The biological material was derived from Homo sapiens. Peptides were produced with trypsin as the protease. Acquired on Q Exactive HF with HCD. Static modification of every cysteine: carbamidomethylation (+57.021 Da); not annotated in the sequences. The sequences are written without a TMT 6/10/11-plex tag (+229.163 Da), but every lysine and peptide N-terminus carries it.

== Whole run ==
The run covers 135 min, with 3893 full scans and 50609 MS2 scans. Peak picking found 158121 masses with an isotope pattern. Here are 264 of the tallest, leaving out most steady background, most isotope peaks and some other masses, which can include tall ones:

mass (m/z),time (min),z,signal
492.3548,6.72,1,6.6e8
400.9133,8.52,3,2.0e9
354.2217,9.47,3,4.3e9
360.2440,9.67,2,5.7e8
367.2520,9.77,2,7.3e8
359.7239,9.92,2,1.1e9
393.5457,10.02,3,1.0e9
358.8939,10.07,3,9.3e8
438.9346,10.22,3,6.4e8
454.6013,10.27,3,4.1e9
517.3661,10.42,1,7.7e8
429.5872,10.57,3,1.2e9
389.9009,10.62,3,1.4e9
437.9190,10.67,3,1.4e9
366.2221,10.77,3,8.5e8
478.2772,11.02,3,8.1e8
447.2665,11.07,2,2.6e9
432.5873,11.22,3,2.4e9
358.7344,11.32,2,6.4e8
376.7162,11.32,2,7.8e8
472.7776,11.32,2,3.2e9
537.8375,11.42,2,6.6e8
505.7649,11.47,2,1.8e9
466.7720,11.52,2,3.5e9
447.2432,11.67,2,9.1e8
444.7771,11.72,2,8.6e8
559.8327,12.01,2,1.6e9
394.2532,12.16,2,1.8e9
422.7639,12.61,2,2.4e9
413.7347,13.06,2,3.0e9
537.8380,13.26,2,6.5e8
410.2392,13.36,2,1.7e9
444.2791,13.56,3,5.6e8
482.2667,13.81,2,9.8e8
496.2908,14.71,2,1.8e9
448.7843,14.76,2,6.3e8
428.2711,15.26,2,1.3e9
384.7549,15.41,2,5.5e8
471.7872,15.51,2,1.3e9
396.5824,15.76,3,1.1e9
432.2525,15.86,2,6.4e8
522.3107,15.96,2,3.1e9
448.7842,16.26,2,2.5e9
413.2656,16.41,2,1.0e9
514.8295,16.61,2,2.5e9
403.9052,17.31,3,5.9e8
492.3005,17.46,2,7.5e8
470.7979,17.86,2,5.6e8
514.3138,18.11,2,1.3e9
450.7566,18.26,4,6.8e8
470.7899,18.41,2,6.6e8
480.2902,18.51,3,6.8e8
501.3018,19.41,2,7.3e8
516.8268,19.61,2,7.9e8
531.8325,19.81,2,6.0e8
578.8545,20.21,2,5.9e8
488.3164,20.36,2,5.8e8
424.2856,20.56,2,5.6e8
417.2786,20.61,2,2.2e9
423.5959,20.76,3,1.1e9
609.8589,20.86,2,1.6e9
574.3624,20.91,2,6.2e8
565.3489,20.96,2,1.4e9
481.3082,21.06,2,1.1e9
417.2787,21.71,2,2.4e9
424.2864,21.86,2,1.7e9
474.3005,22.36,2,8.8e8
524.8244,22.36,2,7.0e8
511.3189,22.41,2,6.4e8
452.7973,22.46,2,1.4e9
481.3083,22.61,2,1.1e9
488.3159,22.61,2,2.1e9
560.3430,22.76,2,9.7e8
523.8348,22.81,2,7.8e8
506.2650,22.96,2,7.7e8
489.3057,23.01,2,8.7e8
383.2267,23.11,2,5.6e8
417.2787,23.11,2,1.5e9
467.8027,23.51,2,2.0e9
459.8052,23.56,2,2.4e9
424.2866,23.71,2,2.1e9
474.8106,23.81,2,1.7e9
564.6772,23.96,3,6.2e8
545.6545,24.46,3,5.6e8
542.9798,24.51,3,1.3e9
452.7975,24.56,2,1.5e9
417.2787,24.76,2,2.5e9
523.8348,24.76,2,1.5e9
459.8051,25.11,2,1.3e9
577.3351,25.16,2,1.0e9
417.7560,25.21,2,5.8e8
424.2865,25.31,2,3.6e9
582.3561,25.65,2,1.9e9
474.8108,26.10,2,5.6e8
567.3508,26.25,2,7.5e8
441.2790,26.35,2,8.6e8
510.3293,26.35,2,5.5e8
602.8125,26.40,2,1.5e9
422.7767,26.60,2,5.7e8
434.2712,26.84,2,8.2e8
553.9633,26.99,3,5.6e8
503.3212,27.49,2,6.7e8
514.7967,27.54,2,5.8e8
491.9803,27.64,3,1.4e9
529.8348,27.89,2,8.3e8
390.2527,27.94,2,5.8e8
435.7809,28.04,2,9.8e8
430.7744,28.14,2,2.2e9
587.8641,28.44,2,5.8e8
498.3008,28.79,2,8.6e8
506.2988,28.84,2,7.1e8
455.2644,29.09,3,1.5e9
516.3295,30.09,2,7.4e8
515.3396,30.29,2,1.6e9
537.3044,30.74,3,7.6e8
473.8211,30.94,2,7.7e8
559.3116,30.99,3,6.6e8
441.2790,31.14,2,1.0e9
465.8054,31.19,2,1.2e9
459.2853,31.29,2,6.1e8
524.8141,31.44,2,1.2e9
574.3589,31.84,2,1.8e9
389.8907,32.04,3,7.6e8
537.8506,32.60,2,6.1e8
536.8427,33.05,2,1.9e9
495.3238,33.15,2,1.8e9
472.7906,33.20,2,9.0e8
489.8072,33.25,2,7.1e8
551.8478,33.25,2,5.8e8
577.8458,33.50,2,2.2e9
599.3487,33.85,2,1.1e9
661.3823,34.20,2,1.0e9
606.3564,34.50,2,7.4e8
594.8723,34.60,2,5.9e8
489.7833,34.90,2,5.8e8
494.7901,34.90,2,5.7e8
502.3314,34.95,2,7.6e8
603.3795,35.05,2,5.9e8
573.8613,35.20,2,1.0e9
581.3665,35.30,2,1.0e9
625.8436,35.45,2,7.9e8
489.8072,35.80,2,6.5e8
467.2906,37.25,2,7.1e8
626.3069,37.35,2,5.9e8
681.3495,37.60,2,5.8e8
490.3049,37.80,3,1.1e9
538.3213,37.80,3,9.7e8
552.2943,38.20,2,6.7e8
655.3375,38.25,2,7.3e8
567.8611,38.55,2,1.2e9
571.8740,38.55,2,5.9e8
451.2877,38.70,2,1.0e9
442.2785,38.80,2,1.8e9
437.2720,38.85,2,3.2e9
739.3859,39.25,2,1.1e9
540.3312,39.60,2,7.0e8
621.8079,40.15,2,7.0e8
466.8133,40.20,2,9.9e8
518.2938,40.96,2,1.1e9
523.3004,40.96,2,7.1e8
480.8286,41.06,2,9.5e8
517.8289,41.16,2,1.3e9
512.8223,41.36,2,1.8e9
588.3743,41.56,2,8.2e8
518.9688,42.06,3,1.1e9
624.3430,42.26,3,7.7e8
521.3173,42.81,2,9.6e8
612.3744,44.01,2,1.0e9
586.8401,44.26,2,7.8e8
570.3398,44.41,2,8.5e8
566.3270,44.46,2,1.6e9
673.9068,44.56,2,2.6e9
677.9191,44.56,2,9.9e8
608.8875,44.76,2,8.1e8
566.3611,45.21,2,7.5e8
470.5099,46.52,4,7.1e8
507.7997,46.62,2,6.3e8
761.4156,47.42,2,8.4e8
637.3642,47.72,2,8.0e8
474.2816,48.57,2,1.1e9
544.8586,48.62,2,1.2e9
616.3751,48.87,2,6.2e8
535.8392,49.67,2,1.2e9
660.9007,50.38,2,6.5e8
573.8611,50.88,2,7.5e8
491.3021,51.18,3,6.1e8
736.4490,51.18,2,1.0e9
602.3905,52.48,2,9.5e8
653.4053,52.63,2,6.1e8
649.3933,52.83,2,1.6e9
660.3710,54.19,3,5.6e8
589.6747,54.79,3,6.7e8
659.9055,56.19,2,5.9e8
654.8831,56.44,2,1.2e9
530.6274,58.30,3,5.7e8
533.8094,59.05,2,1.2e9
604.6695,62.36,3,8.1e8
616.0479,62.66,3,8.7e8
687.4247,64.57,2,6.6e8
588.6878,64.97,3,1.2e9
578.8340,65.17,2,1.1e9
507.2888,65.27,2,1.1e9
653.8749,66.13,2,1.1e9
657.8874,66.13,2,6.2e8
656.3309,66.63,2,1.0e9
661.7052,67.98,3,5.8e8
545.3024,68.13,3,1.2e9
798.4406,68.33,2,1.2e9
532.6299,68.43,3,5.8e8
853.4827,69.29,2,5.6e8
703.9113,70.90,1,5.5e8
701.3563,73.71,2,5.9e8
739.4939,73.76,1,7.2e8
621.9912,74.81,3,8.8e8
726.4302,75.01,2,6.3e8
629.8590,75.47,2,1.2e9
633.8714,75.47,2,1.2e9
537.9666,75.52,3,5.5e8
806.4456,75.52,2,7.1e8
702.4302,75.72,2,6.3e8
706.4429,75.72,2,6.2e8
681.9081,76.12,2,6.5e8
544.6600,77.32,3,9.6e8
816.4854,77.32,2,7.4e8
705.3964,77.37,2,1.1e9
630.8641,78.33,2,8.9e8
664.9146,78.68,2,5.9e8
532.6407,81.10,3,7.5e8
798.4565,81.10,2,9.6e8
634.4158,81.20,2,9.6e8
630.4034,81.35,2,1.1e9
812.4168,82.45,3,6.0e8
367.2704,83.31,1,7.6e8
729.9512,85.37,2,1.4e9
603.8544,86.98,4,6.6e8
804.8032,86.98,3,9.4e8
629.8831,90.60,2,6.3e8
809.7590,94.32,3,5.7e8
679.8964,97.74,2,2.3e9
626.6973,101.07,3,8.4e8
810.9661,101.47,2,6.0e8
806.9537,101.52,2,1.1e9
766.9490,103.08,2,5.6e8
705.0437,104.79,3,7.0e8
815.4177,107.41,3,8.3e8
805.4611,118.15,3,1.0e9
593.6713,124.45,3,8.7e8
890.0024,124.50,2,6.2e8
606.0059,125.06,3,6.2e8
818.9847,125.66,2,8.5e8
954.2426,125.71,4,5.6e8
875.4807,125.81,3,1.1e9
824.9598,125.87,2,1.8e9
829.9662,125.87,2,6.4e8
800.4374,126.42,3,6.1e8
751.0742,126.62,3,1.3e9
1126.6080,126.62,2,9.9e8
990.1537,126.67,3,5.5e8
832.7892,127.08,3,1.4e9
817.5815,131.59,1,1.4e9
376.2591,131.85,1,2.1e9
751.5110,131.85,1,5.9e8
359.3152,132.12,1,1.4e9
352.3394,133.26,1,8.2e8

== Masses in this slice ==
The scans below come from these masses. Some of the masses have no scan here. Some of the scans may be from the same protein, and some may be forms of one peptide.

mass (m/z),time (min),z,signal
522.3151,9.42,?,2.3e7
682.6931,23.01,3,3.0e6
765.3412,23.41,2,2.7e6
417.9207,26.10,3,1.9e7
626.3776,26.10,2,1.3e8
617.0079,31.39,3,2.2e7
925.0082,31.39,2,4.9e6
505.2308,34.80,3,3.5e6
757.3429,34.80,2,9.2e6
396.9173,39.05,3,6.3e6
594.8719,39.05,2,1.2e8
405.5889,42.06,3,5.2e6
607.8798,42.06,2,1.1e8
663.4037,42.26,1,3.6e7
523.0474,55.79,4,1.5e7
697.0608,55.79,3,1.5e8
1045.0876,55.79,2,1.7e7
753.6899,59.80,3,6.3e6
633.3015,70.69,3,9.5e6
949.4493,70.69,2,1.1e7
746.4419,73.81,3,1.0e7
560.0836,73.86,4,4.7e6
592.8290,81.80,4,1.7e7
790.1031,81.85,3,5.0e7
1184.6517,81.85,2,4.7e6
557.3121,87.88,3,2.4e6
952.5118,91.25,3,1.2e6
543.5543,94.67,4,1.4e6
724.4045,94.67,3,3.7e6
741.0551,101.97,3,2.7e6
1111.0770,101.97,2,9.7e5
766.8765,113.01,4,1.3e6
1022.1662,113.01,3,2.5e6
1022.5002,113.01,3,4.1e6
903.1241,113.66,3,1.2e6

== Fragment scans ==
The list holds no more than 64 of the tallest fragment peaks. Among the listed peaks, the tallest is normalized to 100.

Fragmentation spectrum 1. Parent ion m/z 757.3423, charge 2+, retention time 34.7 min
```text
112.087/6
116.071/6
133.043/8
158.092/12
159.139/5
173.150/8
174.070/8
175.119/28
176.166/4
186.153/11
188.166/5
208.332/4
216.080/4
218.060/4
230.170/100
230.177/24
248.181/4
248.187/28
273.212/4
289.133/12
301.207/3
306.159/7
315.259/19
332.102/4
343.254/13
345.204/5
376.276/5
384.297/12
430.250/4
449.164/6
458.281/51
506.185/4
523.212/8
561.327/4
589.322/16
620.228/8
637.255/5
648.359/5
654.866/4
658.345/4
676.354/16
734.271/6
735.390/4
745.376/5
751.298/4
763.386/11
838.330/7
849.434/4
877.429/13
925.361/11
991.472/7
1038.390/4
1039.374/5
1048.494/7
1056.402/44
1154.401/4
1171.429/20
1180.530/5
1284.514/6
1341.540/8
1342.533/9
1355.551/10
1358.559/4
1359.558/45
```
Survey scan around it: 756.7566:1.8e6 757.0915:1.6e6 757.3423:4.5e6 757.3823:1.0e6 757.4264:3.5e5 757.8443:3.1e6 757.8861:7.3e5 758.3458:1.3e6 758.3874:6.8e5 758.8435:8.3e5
Assignment: IDMSSNNGCMR (confident)
Ions assigned: y1 (175.119), y2 (306.159), y4 (523.212), y5 (637.255), y6 (751.298), y7 (838.330), y8 (925.361), y9 (1056.402), y10 (1171.429), b1 (343.254), b2 (458.281), b3 (589.322), b4 (676.354), b5 (763.386), b6 (877.429), b7 (991.472), b8 (1048.494), y1-NH3 (158.092), y2-NH3 (289.133), y3-NH3 (449.164), y4-NH3 (506.185), y5-NH3 (620.228), y6-NH3 (734.271), y9-H2O (1038.390), y9-NH3 (1039.374), y10-NH3 (1154.401), b4-H2O (658.345), b5-H2O (745.376), a1 (315.259), a3 (561.327), a4 (648.359), a5 (735.390), a6 (849.434), internal GC (218.060), internal NGC (332.102), immonium R-NH3 (112.087), immonium C(cam) (133.043), cleaved tag (230.170)

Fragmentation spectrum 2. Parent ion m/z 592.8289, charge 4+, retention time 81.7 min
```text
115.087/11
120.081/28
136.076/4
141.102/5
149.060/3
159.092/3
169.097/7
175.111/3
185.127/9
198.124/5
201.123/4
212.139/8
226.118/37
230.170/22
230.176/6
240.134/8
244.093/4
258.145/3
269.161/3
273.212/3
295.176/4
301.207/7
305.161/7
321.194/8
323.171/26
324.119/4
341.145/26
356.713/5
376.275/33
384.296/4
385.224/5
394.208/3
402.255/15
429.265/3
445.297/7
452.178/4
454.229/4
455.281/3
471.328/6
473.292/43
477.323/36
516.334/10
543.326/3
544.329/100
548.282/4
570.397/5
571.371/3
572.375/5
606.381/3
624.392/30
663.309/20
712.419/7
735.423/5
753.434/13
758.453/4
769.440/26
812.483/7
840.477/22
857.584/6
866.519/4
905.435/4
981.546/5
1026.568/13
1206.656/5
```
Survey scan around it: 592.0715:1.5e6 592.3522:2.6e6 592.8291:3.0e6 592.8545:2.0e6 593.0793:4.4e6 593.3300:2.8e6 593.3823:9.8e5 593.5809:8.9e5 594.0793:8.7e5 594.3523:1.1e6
Assignment: ATAAPAGAPPQPQDLEFTK (confident)
Ions assigned: y1 (376.275), y2 (477.323), y3 (624.392), y4 (753.434), y5 (866.519), y6 (981.546), y8 (1206.656), b1 (301.207), b2 (402.255), b3 (473.292), b4 (544.329), b6 (712.419), b7 (769.440), b8 (840.477), y3-H2O (606.381), y4-H2O (735.423), b3-H2O (455.281), a1 (273.212), a3 (445.297), a4 (516.334), a8 (812.483), internal AP-CO (141.102), internal AP (169.097), internal PQ-CO (198.124), internal PQ (226.118), internal AAP (240.134), internal QD (244.093), internal PPQ (323.171), internal PQD (341.145), internal APPQ (394.208), internal PQDL (454.229), internal PPQPQ (548.282), internal PPQPQD (663.309), immonium F (120.081), cleaved tag (230.170)

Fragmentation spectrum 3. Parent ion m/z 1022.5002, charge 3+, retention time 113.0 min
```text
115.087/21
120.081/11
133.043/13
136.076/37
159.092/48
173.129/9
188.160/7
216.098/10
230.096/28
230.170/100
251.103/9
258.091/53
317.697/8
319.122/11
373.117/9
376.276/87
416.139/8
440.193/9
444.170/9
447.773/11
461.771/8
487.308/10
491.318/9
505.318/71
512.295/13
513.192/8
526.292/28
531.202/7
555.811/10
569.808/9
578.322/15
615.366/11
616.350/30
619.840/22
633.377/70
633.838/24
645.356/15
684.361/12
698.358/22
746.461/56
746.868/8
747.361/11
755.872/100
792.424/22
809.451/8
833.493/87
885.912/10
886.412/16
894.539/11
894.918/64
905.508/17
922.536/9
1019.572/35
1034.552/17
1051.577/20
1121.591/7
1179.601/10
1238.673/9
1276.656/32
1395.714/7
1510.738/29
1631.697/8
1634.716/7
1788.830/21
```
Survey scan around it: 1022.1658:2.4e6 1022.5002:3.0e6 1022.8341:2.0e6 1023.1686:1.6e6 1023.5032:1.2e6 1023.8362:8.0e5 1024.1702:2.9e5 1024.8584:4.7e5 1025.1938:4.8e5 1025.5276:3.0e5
Assignment: FREFLESQEDYDPCWSLQEK selected as M+1 (confident)
Ions assigned: y1 (376.276), y2 (505.318), y3 (633.377), y4 (746.461), y5 (833.493), y6 (1019.572), y7 (1179.601), y8 (1276.656), b4 (809.451), b5 (922.536), b5(2+) (461.771), b6 (1051.577), b6(2+) (526.292), b7(2+) (569.808), b8(2+) (633.838), b9 (1395.714), b9(2+) (698.358), b10 (1510.738), b10(2+) (755.872), b12 (1788.830), b12(2+) (894.918), y2-H2O (487.308), y3-H2O (615.366), y3-NH3 (616.350), b3-NH3 (645.356), b4-NH3 (792.424), b5-NH3 (905.508), b6-NH3 (1034.552), b7-NH3 (1121.591), b10-H2O(2+) (746.868), b10-NH3(2+) (747.361), b12-H2O(2+) (885.912), b12-NH3(2+) (886.412), a5 (894.539), internal SQ (216.098), internal PC-CO (230.096), internal PC (258.091), internal DPC (373.117), internal PCW (444.170), internal PCWS (531.202), immonium F (120.081), immonium C(cam) (133.043), immonium Y (136.076), immonium W (159.092), cleaved tag (230.170)

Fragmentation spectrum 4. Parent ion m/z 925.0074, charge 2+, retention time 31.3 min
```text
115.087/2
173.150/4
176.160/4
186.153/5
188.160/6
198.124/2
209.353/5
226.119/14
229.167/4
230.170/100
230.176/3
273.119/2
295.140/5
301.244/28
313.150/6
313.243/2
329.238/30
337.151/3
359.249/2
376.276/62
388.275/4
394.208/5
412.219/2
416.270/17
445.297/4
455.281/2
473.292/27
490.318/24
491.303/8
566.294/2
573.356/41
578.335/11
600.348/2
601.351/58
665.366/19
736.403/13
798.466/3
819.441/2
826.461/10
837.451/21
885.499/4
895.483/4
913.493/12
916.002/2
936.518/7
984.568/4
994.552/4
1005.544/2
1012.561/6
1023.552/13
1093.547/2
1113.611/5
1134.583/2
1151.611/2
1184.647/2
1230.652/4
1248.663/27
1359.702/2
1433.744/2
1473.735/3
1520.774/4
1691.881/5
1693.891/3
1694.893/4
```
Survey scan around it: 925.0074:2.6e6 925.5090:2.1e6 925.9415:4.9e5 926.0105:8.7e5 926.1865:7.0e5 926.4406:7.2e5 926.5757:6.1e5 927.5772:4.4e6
Assignment: VSGQPQSVTASSDK (confident)
Ions assigned: y1 (376.276), y2 (491.303), y3 (578.335), y4 (665.366), y5 (736.403), y6 (837.451), y7 (936.518), y8 (1023.552), y9 (1151.611), y10 (1248.663), y12 (1433.744), y13 (1520.774), b1 (329.238), b2 (416.270), b3 (473.292), b4 (601.351), b6 (826.461), b7 (913.493), b8 (1012.561), b9 (1113.611), b10 (1184.647), b13 (1473.735), y1-NH3 (359.249), y6-H2O (819.441), y8-H2O (1005.544), y9-NH3 (1134.583), y10-H2O (1230.652), y11-NH3 (1359.702), b3-H2O (455.281), b7-H2O (895.483), b8-H2O (994.552), a1 (301.244), a2 (388.275), a3 (445.297), a4 (573.356), a6 (798.466), a7 (885.499), a8 (984.568), precursor-H2O(2+) (916.002), internal QP-CO (198.124), internal QP (226.119), internal SGQ (273.119), internal PQS-H2O (295.140), internal PQS (313.150), internal PQSV (412.219), cleaved tag (230.170)

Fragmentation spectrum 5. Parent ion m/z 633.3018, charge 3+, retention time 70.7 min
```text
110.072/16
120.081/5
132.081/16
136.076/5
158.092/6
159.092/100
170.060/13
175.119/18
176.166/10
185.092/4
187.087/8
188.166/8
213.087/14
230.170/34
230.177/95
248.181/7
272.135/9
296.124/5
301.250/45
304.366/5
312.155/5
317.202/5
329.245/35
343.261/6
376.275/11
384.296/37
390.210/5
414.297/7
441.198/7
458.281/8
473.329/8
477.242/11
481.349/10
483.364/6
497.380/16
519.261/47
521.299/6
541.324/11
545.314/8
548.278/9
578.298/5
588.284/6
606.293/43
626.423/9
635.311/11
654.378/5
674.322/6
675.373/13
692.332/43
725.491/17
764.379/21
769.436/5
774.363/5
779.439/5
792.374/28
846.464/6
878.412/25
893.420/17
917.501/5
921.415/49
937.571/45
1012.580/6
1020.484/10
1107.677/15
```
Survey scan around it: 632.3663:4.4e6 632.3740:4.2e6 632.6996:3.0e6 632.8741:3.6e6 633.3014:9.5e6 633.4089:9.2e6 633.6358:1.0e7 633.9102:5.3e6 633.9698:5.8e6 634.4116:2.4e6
Assignment: SSDSWEVWGSASTNR (confident)
Ions assigned: y1 (175.119), y3 (390.210), y4 (477.242), y5 (548.278), y6 (635.311), y7 (692.332), y8 (878.412), b1 (317.202), b3 (519.261), b4 (606.293), b5 (792.374), b6 (921.415), b7 (1020.484), y1-NH3 (158.092), y2-NH3 (272.135), y7-H2O (674.322), b4-H2O (588.284), b5-H2O (774.363), a4 (578.298), a5 (764.379), a6 (893.420), immonium W (159.092), cleaved tag (230.170)

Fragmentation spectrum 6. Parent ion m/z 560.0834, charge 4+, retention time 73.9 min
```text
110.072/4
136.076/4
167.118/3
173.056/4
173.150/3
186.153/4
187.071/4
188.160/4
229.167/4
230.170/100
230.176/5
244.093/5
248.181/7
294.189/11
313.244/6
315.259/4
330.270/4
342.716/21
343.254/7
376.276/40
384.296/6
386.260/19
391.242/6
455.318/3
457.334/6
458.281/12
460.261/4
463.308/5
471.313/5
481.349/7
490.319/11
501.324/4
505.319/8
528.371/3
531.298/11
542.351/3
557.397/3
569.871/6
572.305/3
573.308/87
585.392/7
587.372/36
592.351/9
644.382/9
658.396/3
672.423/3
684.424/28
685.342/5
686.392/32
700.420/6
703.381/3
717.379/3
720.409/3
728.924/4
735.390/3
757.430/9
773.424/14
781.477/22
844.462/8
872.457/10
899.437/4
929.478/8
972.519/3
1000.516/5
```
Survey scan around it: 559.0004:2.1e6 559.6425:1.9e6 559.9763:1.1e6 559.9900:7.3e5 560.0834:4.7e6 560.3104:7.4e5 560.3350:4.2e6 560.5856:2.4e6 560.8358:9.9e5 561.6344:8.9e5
Assignment: IDDIADGAVKPPPNK (confident)
Ions assigned: y1 (376.276), y2 (490.319), y3 (587.372), y3(2+) (294.189), y4 (684.424), y4(2+) (342.716), y5 (781.477), y5(2+) (391.242), y6(2+) (569.871), b1 (343.254), b2 (458.281), b3 (573.308), b4 (686.392), b5 (757.430), b6 (872.457), b7 (929.478), b8 (1000.516), b10(2+) (728.924), b10-NH3(2+) (720.409), a1 (315.259), a4 (658.396), a6 (844.462), a8 (972.519), internal DG (173.056), internal AD (187.071), internal ADG (244.093), internal KP (455.318), internal VK (457.334), internal AVK (528.371), internal GAVK (585.392), cleaved tag (230.170)

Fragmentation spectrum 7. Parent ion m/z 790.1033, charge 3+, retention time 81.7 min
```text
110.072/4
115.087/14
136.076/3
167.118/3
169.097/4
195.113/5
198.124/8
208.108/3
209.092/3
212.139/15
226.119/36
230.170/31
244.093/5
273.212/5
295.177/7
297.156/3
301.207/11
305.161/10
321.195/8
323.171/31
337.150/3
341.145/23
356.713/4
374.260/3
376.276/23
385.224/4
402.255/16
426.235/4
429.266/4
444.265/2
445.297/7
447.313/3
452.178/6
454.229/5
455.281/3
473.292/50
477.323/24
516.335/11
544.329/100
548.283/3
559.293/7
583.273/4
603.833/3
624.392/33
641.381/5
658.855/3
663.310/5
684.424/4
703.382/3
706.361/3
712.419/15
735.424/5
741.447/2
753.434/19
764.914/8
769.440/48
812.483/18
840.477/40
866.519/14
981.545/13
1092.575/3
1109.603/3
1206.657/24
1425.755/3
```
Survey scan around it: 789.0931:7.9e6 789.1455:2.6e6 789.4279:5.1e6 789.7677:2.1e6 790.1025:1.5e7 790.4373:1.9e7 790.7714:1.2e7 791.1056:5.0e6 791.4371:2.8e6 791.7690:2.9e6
Same neutral mass as scan 2, in a different charge state and at about the same time. The peaks in common include scan 2's b8, y1, y2, y3, y4, y5, y6 and y8.
Assignment: ATAAPAGAPPQPQDLEFTK (confident)
Ions assigned: y1 (376.276), y2 (477.323), y3 (624.392), y4 (753.434), y5 (866.519), y6 (981.545), y7 (1109.603), y8 (1206.657), y8(2+) (603.833), y11(2+) (764.914), b1 (301.207), b2 (402.255), b3 (473.292), b4 (544.329), b5 (641.381), b6 (712.419), b7 (769.440), b8 (840.477), y4-H2O (735.424), y7-NH3 (1092.575), y9-H2O(2+) (658.855), b3-H2O (455.281), a1 (273.212), a2 (374.260), a3 (445.297), a4 (516.335), a6 (684.424), a7 (741.447), a8 (812.483), internal PP-CO (167.118), internal AP (169.097), internal PP (195.113), internal PQ-CO (198.124), internal PQ (226.119), internal QD (244.093), internal APAG (297.156), internal PPQ (323.171), internal PQD (341.145), internal PQDL (454.229), internal PPQPQ (548.283), internal PQDLE (583.273), internal PPQPQD (663.310), cleaved tag (230.170)

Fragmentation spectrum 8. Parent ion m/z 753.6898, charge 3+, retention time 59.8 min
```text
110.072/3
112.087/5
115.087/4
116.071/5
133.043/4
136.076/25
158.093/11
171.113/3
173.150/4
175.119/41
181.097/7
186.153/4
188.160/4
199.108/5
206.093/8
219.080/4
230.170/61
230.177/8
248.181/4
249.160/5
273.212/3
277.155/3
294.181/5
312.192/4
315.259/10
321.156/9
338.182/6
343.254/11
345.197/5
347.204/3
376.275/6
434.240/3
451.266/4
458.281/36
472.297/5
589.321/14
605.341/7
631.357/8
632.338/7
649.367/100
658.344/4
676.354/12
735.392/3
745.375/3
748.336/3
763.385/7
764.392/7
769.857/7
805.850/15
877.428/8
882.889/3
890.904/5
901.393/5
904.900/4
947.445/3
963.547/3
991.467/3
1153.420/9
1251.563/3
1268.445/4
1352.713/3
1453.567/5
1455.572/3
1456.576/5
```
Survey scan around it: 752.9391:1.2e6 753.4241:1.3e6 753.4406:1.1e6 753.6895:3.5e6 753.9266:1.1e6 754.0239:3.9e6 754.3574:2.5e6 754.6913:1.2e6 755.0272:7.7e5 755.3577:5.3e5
Relative to scan 1, this peptide measures about 745.38 Da heavier. Shared peaks include that scan's b1, b2, b3, b4, b5, b6, b7 and y1.
Assignment: IDMSSNNGCMRDPTLYR (confident)
Ions assigned: y1 (175.119), y2 (338.182), y3 (451.266), y5 (649.367), y6 (764.392), y15(2+) (901.393), b1 (343.254), b2 (458.281), b3 (589.321), b4 (676.354), b5 (763.385), b6 (877.428), b7 (991.467), b11(2+) (748.336), b12(2+) (805.850), b14(2+) (904.900), y1-NH3 (158.093), y2-NH3 (321.156), y3-NH3 (434.240), y5-H2O (631.357), y5-NH3 (632.338), y10-NH3 (1251.563), b4-H2O (658.344), b5-H2O (745.375), a1 (315.259), a5 (735.392), internal PT-CO (171.113), internal PT-H2O (181.097), internal PT (199.108), internal MS (219.080), internal LY-CO (249.160), internal LY (277.155), internal PTL-H2O (294.181), internal PTL (312.192), immonium R-NH3 (112.087), immonium C(cam) (133.043), immonium Y (136.076), cleaved tag (230.170)

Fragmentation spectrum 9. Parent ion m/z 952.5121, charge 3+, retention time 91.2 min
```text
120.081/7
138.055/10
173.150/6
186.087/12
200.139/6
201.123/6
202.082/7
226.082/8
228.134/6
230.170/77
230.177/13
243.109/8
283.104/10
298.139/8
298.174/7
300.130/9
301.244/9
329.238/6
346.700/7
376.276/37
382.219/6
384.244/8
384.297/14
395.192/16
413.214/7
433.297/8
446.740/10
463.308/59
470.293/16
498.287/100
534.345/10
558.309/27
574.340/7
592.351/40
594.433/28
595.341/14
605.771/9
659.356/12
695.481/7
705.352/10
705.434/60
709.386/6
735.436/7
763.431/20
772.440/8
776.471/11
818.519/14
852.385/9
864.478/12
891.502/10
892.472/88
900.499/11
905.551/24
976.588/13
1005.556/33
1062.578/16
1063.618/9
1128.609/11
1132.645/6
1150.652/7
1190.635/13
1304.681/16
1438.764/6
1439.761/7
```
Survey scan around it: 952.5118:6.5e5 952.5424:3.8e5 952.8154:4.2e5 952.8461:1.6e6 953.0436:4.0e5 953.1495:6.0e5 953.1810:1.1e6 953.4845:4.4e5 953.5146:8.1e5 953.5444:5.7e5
Assignment: PGNPPAEIGQNISSNSSASILESK (confident)
Ions assigned: y1 (376.276), y2 (463.308), y3 (592.351), y4 (705.434), y5 (818.519), y6 (905.551), y7 (976.588), y8 (1063.618), y9 (1150.652), y12 (1438.764), b2 (384.244), b3 (498.287), b4 (595.341), b6 (763.431), b7 (892.472), b8 (1005.556), b9 (1062.578), b10 (1190.635), b11 (1304.681), y3-H2O (574.340), y9-H2O (1132.645), a3 (470.293), a6 (735.436), a7 (864.478), internal GQ (186.087), internal NI-CO (200.139), internal IS (201.123), internal SN (202.082), internal NI (228.134), internal QN (243.109), internal PAE (298.139), internal GQN (300.130), internal PPAE (395.192), internal IGQN (413.214), cleaved tag (230.170), y12 13C (1439.761)

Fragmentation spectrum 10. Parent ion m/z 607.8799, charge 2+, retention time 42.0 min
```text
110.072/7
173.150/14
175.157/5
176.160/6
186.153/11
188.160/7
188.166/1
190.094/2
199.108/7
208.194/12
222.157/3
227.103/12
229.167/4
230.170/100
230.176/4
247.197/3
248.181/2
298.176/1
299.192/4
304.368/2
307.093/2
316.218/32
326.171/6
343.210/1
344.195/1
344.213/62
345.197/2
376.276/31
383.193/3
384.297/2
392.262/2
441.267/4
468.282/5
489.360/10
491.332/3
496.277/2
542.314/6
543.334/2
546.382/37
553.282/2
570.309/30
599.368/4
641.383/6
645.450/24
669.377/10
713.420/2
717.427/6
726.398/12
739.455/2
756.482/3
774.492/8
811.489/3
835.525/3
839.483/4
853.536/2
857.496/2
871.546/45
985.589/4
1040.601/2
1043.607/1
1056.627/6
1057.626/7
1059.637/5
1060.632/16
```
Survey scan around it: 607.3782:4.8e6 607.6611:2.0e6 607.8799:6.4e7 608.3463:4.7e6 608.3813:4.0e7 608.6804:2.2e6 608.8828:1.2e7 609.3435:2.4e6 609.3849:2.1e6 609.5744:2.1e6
Assignment: NPEVGLK (confident)
Ions assigned: y1 (376.276), y2 (489.360), y3 (546.382), y4 (645.450), y5 (774.492), y6 (871.546), b1 (344.213), b2 (441.267), b3 (570.309), b4 (669.377), b5 (726.398), b6 (839.483), y5-H2O (756.482), y6-H2O (853.536), b3-NH3 (553.282), a1 (316.218), a3 (542.314), a4 (641.383), a6 (811.489), precursor-NH3(2+) (599.368), internal PE-CO (199.108), internal PE (227.103), internal PEV (326.171), internal PEVG (383.193), internal PEVGL (496.277), cleaved tag (230.170)

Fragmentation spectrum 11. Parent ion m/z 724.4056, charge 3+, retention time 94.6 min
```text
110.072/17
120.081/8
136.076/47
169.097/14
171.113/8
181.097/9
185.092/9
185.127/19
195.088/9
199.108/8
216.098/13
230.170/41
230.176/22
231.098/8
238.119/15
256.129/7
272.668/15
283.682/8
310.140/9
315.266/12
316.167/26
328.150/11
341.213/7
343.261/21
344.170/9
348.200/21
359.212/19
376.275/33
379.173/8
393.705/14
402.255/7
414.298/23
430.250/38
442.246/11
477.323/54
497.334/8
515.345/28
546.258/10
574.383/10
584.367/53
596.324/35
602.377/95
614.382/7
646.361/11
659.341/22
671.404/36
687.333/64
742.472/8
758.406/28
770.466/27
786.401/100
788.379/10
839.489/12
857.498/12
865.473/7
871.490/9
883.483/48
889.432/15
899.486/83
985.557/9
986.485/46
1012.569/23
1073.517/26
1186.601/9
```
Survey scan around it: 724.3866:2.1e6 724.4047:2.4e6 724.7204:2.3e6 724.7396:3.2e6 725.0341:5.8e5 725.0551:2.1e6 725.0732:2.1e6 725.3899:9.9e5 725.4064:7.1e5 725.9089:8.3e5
Assignment: EAPCVLIYIPDGHTK (confident)
Ions assigned: y1 (376.275), y2 (477.323), y3 (614.382), y4 (671.404), y6 (883.483), y6(2+) (442.246), b1 (359.212), b2 (430.250), b4 (687.333), b5 (786.401), b6 (899.486), b7 (1012.569), y6-H2O (865.473), a2 (402.255), a4 (659.341), a5 (758.406), a6 (871.490), internal AP (169.097), internal GH (195.088), immonium H (110.072), immonium Y (136.076), cleaved tag (230.170)

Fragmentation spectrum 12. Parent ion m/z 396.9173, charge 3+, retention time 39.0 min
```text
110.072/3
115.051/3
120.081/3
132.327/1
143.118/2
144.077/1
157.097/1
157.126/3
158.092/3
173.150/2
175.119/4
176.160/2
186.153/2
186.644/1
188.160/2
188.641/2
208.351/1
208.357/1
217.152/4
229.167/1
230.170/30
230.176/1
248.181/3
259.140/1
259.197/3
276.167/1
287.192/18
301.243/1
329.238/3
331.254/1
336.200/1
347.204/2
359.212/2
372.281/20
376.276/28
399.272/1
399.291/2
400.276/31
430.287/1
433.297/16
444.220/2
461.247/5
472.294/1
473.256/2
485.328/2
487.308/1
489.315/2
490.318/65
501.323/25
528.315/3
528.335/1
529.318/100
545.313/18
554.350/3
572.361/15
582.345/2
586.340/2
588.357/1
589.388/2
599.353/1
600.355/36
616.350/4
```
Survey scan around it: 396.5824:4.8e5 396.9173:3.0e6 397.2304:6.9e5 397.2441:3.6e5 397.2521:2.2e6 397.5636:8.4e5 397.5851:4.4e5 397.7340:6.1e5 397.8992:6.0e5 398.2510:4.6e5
Assignment: GIEAVGGK (confident)
Ions assigned: y1 (376.276), y1(2+) (188.641), y2 (433.297), y2(2+) (217.152), y3 (490.318), y4 (589.388), b1 (287.192), b2 (400.276), b3 (529.318), b4 (600.355), y4-NH3 (572.361), b4-H2O (582.345), a1 (259.197), a2 (372.281), a3 (501.323), internal GG (115.051), internal VG (157.097), cleaved tag (230.170)

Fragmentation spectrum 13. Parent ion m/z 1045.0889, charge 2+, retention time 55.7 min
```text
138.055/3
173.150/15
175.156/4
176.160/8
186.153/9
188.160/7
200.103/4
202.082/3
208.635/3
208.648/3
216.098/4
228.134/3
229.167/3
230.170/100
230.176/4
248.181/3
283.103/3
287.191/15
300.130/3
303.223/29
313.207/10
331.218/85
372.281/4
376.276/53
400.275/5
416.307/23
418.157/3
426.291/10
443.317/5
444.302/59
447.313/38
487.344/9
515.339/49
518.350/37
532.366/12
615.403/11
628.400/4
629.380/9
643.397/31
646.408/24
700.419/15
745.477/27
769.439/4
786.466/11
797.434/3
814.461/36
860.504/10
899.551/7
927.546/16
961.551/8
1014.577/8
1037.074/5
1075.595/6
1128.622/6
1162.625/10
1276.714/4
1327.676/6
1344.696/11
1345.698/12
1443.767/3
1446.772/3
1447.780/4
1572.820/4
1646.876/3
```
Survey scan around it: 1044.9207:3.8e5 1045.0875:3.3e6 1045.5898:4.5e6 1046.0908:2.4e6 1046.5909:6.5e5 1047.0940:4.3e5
Assignment: TIAQGNLSNTDVQAAK (confident)
Ions assigned: y1 (376.276), y2 (447.313), y3 (518.350), y4 (646.408), y5 (745.477), y6 (860.504), y7 (961.551), y8 (1075.595), y9 (1162.625), y12 (1446.772), b1 (331.218), b2 (444.302), b3 (515.339), b4 (643.397), b5 (700.419), b6 (814.461), b7 (927.546), b8 (1014.577), b9 (1128.622), b11 (1344.696), b12 (1443.767), y4-H2O (628.400), y4-NH3 (629.380), b2-H2O (426.291), b6-NH3 (797.434), b11-NH3 (1327.676), a1 (303.223), a2 (416.307), a3 (487.344), a4 (615.403), a6 (786.466), a7 (899.551), internal AQ (200.103), internal SN (202.082), internal NT (216.098), internal NL (228.134), internal QGN (300.130), internal SNTD (418.157), cleaved tag (230.170), b11 13C (1345.698), y12 13C (1447.780)

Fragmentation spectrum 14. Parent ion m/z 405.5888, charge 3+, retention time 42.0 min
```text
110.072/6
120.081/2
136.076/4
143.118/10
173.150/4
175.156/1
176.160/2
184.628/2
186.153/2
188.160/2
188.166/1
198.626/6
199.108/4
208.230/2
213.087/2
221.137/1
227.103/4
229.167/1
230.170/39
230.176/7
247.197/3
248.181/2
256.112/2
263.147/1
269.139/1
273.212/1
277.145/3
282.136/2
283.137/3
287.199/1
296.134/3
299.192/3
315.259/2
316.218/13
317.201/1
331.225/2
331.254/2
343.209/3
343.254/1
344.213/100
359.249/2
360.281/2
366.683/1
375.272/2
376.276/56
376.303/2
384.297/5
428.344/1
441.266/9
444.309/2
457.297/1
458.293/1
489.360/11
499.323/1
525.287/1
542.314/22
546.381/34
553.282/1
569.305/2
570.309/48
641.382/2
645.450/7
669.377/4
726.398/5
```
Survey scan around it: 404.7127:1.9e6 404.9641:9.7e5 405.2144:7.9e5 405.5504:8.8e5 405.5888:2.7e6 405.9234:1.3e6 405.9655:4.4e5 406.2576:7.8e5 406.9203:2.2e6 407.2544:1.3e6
Same neutral mass as scan 10, at another charge and at about the same time. Shared peaks include that scan's b2, b3, b4, b5, y1, y2, y3 and y4.
Assignment: NPEVGLK (confident)
Ions assigned: y1 (376.276), y2 (489.360), y3 (546.381), y4 (645.450), b1 (344.213), b2 (441.266), b3 (570.309), b4 (669.377), b5 (726.398), y1-NH3 (359.249), b3-NH3 (553.282), a1 (316.218), a3 (542.314), a4 (641.382), internal PE-CO (199.108), internal PE (227.103), cleaved tag (230.170)

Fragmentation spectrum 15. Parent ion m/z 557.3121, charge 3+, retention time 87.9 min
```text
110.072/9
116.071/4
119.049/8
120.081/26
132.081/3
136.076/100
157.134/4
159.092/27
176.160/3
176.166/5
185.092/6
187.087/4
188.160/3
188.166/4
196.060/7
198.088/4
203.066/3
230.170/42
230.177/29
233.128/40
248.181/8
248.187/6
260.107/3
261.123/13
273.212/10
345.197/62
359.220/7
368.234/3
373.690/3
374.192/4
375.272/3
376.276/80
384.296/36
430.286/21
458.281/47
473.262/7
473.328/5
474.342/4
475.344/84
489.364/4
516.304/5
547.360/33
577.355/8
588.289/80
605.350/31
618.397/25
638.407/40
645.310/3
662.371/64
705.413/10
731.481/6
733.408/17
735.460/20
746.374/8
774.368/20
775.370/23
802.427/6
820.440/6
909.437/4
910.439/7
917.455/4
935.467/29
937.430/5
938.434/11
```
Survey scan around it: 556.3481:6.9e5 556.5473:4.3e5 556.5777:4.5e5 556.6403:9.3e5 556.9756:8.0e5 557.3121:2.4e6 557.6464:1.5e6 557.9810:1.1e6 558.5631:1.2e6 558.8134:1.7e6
Assignment: DIFGASDPYVK (confident)
Ions assigned: y1 (376.276), y2 (475.344), y3 (638.407), y4 (735.460), y4(2+) (368.234), b1 (345.197), b2 (458.281), b3 (605.350), b4 (662.371), b5 (733.408), b6 (820.440), b7 (935.467), b6-H2O (802.427), b7-H2O (917.455), a2 (430.286), a3 (577.355), a5 (705.413), internal SD (203.066), internal PY-CO (233.128), internal PY (261.123), immonium F (120.081), immonium Y (136.076), cleaved tag (230.170)

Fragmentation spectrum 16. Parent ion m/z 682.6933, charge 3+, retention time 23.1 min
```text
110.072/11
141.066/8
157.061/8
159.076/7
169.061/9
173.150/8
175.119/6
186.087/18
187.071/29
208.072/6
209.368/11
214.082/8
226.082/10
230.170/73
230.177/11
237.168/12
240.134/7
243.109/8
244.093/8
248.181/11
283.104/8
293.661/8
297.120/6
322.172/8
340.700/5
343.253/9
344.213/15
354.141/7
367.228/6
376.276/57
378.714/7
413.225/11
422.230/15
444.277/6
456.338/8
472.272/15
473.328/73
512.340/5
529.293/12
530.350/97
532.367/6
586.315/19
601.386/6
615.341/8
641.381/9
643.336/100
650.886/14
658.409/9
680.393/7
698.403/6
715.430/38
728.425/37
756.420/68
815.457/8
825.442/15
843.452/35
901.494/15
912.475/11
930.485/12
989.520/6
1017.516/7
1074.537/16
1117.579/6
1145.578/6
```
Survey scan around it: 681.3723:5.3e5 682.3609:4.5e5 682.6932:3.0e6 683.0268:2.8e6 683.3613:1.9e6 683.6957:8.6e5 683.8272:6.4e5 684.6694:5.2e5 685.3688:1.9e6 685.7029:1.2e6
Assignment: NQGGGLSSSGAGEGQGPK (confident)
Ions assigned: y1 (376.276), y2 (473.328), y2(2+) (237.168), y3 (530.350), y4 (658.409), y5 (715.430), y7 (901.494), b1 (344.213), b2 (472.272), b3 (529.293), b4 (586.315), b5 (643.336), b6 (756.420), b7 (843.452), b8 (930.485), b9 (1017.516), b10 (1074.537), b11 (1145.578), y3-H2O (512.340), y4-NH3 (641.381), y5-NH3 (698.403), b7-H2O (825.442), b8-H2O (912.475), a2 (444.277), a5 (615.341), a6 (728.425), a7 (815.457), a9 (989.520), a11 (1117.579), internal GE-CO (159.076), internal GE-H2O (169.061), internal QG (186.087), internal GE (187.071), internal GEG-H2O (226.082), internal QGG (243.109), internal GEG (244.093), cleaved tag (230.170)

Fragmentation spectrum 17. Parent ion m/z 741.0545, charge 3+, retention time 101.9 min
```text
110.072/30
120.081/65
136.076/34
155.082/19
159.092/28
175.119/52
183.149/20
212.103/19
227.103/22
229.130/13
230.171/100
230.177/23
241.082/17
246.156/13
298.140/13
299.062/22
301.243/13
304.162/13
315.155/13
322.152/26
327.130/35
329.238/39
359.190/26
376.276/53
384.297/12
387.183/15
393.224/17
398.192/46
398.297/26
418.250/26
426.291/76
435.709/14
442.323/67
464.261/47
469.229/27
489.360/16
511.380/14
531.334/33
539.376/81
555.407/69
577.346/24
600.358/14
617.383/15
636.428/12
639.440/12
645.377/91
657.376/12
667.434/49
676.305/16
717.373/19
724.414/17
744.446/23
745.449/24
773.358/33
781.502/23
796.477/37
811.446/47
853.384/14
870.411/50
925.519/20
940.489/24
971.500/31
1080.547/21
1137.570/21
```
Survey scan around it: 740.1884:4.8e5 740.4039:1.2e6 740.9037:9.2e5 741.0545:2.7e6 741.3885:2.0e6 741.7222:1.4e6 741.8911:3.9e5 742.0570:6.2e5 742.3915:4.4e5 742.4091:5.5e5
Assignment: TSLNPNDLGPLPPGWEER (confident)
Ions assigned: y1 (175.119), y2 (304.162), y5 (676.305), y6 (773.358), y6(2+) (387.183), y7 (870.411), y7(2+) (435.709), y9 (1080.547), y10 (1137.570), b2 (418.250), b3 (531.334), b4 (645.377), b7 (971.500), y7-NH3 (853.384), b5-H2O (724.414), a4 (617.383), internal PND (327.130), immonium W (159.092), cleaved tag (230.171)
Probably co-isolated: PVLQEENNQESFIAFAR (3+, m/z 741.05): y2 (246.156), y3 (393.224), b2 (426.291), y4 (464.261), b3 (539.376), y5 (577.346), b4 (667.434), b5 (796.477), y7 (811.446), b6 (925.519), y8 (940.489)

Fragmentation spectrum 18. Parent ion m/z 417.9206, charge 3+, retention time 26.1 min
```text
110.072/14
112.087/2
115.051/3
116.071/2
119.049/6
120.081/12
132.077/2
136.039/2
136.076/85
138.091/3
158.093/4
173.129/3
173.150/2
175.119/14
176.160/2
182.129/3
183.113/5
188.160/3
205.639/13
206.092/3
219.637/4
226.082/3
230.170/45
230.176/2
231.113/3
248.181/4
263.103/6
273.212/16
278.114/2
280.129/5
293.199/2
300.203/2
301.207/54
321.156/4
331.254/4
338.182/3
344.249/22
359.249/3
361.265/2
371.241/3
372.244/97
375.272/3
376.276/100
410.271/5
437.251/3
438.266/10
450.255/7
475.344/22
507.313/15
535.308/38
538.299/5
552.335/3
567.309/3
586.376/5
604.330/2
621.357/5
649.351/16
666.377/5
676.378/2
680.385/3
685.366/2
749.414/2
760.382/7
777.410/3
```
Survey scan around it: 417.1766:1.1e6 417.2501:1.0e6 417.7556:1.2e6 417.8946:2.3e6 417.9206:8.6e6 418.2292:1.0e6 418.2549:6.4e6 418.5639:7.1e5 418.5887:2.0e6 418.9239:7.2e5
Assignment: AAYNQVK (confident)
Ions assigned: y1 (376.276), y2 (475.344), b1 (301.207), b2 (372.244), b3 (535.308), b4 (649.351), b5 (777.410), y1-NH3 (359.249), y3-NH3 (586.376), b5-NH3 (760.382), a1 (273.212), a2 (344.249), a3 (507.313), a4 (621.357), a5 (749.414), internal YN (278.114), immonium Y (136.076), cleaved tag (230.170)

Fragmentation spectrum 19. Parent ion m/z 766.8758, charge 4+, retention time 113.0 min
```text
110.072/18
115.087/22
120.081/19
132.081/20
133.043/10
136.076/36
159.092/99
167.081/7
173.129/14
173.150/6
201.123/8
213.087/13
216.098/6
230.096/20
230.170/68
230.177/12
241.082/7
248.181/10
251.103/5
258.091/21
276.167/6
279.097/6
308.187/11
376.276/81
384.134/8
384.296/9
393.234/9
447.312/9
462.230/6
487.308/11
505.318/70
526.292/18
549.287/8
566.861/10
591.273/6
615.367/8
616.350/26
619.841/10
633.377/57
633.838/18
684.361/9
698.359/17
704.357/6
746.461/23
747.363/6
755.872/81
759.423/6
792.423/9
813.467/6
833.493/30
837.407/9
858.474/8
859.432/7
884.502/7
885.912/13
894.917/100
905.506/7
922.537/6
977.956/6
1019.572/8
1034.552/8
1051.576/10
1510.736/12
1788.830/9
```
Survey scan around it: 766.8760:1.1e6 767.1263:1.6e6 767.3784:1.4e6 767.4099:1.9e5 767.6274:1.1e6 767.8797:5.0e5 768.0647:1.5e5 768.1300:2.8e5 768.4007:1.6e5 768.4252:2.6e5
Assignment: FREFLESQEDYDPCWSLQEK (confident)
Ions assigned: y1 (376.276), y2 (505.318), y3 (633.377), y4 (746.461), y5 (833.493), y6 (1019.572), b5 (922.537), b6 (1051.576), b6(2+) (526.292), b8(2+) (633.838), b9(2+) (698.359), b10 (1510.736), b10(2+) (755.872), b11(2+) (837.407), b12 (1788.830), b12(2+) (894.917), y2-H2O (487.308), y3-H2O (615.367), y3-NH3 (616.350), y3-H2O(2+) (308.187), b4-NH3 (792.423), b5-NH3 (905.506), b6-NH3 (1034.552), b10-NH3(2+) (747.363), b12-H2O(2+) (885.912), internal SL-CO (173.129), internal SL (201.123), internal DP (213.087), internal SQ (216.098), internal PC-CO (230.096), internal DY-CO (251.103), internal PC (258.091), internal DY (279.097), immonium F (120.081), immonium C(cam) (133.043), immonium Y (136.076), immonium W (159.092), cleaved tag (230.170)

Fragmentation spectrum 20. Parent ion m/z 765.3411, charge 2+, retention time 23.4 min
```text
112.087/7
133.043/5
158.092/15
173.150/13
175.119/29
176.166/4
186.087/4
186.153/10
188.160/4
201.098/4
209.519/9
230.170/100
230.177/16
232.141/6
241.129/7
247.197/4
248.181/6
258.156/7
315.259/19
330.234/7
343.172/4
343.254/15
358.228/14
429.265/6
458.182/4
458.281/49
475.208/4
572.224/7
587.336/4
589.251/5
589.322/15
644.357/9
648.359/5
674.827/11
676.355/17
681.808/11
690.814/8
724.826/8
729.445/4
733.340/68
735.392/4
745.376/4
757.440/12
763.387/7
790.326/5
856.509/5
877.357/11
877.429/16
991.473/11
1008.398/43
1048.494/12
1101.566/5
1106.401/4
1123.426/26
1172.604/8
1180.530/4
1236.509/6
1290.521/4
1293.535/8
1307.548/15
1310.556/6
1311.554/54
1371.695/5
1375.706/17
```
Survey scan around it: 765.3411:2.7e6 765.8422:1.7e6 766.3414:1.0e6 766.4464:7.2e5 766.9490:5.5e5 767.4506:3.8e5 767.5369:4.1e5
Relative to scan 1, the neutral mass is about 16.00 Da heavier. Recurring here: that scan's b2, b3, b4, b5, b6, b7, b8 and y1.
Assignment: IDMSSNNGCM(+15.99)R (confident)
Ions assigned: y1 (175.119), b1 (343.254), b2 (458.281), b3 (589.322), b4 (676.355), b5 (763.387), b6 (877.429), b7 (991.473), b8 (1048.494), y1-NH3 (158.092), y2-CH4SO (258.156), y4-CH4SO (475.208), y5-CH4SO (589.251), y7-CH4SO (790.326), y8-CH4SO (877.357), y9-CH4SO (1008.398), y10-CH4SO (1123.426), b5-H2O (745.376), a1 (315.259), a4 (648.359), a5 (735.392), precursor-CH4SO(2+) (733.340), immonium R-NH3 (112.087), immonium C(cam) (133.043), cleaved tag (230.170)

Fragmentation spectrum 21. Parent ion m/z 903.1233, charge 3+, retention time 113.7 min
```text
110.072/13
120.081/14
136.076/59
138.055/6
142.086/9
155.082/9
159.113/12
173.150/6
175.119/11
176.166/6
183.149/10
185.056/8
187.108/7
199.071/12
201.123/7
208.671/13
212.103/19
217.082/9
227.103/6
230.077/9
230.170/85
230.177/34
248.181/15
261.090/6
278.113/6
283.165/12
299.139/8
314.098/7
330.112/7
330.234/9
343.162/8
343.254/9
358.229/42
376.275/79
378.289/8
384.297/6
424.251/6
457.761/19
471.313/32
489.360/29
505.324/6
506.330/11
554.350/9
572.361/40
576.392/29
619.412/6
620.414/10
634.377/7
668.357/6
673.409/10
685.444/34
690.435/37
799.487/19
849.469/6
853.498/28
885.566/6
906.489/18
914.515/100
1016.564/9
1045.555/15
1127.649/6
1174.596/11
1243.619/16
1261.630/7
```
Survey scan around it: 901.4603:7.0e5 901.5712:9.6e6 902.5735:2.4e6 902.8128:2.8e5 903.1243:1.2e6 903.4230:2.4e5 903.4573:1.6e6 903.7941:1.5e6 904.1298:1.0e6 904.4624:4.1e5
Assignment: QITLNDMESVDSEYYNSLK (confident)
Ions assigned: y1 (376.275), y2 (489.360), y3 (576.392), y4 (690.435), y5 (853.498), y6 (1016.564), b1 (358.229), b2 (471.313), b3 (572.361), b4 (685.444), b5 (799.487), b6 (914.515), b7 (1045.555), b8 (1174.596), b9 (1261.630), y4-NH3 (673.409), b3-H2O (554.350), b9-H2O (1243.619), a1 (330.234), internal SV-CO (159.113), internal SV (187.108), internal ES-H2O (199.071), internal SL (201.123), internal ES (217.082), internal ND (230.077), internal ME (261.090), internal YN (278.113), internal LND (343.162), immonium Y (136.076), cleaved tag (230.170)

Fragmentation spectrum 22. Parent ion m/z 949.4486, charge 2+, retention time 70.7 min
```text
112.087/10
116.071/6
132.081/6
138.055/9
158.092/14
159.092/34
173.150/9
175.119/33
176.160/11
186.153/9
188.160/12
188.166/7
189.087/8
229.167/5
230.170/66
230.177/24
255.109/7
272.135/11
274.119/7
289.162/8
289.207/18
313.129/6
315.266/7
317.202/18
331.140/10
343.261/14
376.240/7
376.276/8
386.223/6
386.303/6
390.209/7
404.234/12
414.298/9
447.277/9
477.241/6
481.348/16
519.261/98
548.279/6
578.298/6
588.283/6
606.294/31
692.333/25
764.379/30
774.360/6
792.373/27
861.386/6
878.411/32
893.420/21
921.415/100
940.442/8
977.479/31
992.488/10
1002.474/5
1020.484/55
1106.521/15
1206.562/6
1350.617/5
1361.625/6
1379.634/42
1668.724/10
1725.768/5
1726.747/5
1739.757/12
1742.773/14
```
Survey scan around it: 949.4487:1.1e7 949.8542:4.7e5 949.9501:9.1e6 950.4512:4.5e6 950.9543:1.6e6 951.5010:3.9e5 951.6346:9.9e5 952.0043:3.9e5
The same neutral mass as scan 5, at another charge and at about the same time. Shared peaks include that scan's b6, b7, y1, y3, y4, y5, y7 and y8.
Assignment: SSDSWEVWGSASTNR (confident)
Ions assigned: y1 (175.119), y2 (289.162), y3 (390.209), y4 (477.241), y5 (548.279), y7 (692.333), y8 (878.411), y9 (977.479), y10 (1106.521), y12 (1379.634), b1 (317.202), b2 (404.234), b3 (519.261), b4 (606.294), b5 (792.373), b6 (921.415), b7 (1020.484), b8 (1206.562), b10 (1350.617), y1-NH3 (158.092), y2-NH3 (272.135), y8-NH3 (861.386), y12-H2O (1361.625), b2-H2O (386.223), b4-H2O (588.283), b5-H2O (774.360), b7-H2O (1002.474), a1 (289.207), a2 (376.240), a4 (578.298), a5 (764.379), a6 (893.420), a7 (992.488), precursor-H2O(2+) (940.442), internal ST (189.087), internal SW (274.119), internal WGS-H2O (313.129), internal WGS (331.140), immonium R-NH3 (112.087), immonium W (159.092), cleaved tag (230.170)

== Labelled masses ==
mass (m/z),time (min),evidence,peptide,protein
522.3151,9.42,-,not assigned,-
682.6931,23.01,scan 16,NQGGGLSSSGAGEGQGPK,EPRS1
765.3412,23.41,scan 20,IDMSSNNGCM(+15.99)R,EPRS1
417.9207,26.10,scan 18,AAYNQVK,UQCRC2
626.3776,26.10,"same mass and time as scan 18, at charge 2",AAYNQVK,UQCRC2
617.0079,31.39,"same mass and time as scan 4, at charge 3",VSGQPQSVTASSDK,ARFGAP1
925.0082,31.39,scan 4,VSGQPQSVTASSDK,ARFGAP1
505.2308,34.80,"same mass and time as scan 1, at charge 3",IDMSSNNGCMR,EPRS1
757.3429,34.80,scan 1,IDMSSNNGCMR,EPRS1
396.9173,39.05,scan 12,GIEAVGGK,UQCRC2
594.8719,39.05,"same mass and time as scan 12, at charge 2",GIEAVGGK,UQCRC2
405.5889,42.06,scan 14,NPEVGLK,EPRS1
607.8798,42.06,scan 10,NPEVGLK,EPRS1
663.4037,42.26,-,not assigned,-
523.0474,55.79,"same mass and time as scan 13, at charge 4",TIAQGNLSNTDVQAAK,UQCRC2
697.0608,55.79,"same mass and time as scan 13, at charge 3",TIAQGNLSNTDVQAAK,UQCRC2
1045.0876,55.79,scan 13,TIAQGNLSNTDVQAAK,UQCRC2
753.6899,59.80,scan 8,IDMSSNNGCMRDPTLYR,EPRS1
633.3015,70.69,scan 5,SSDSWEVWGSASTNR,ARFGAP1
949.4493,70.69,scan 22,SSDSWEVWGSASTNR,ARFGAP1
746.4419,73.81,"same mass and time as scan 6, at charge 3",IDDIADGAVKPPPNK,HDGFL2
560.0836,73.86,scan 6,IDDIADGAVKPPPNK,HDGFL2
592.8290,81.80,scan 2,ATAAPAGAPPQPQDLEFTK,UQCRC2
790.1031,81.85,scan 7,ATAAPAGAPPQPQDLEFTK,UQCRC2
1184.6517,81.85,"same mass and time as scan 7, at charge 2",ATAAPAGAPPQPQDLEFTK,UQCRC2
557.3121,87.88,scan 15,DIFGASDPYVK,NEDD4L
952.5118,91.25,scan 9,PGNPPAEIGQNISSNSSASILESK,EPRS1
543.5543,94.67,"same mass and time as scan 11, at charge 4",EAPCVLIYIPDGHTK,EPRS1
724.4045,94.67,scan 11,EAPCVLIYIPDGHTK,EPRS1
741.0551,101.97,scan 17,TSLNPNDLGPLPPGWEER,NEDD4L
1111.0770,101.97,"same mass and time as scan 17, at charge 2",TSLNPNDLGPLPPGWEER,NEDD4L
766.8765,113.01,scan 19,FREFLESQEDYDPCWSLQEK,ARFGAP1
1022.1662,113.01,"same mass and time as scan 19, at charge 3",FREFLESQEDYDPCWSLQEK,ARFGAP1
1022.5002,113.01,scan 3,FREFLESQEDYDPCWSLQEK selected as M+1,ARFGAP1
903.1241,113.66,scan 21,QITLNDMESVDSEYYNSLK,NEDD4L

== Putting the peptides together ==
- Scans 1, 8, 9, 10, 11, 14, 16 and 20: 6 peptides of Bifunctional glutamate/proline--tRNA ligase (EPRS1, P07814). These scans cover residues 342-358, 536-542, 694-708, 801-824 and 992-1009 of its 1512 residues.
- Scans 2, 7, 12, 13 and 18: 4 peptides of Cytochrome b-c1 complex subunit 2, mitochondrial (UQCRC2, P22695). These scans cover residues 24-42, 102-109 and 353-375 of its 453 residues.
- Scans 3, 4, 5, 19 and 22: 3 peptides of ADP-ribosylation factor GTPase-activating protein 1 (ARFGAP1, Q8N6T3). These scans cover residues 83-102, 149-162 and 360-374 of its 406 residues.
- Scans 15, 17 and 21: 3 peptides of E3 ubiquitin-protein ligase NEDD4-like (NEDD4L, Q96PU5). These scans cover residues 36-46, 540-557 and 743-761 of its 975 residues.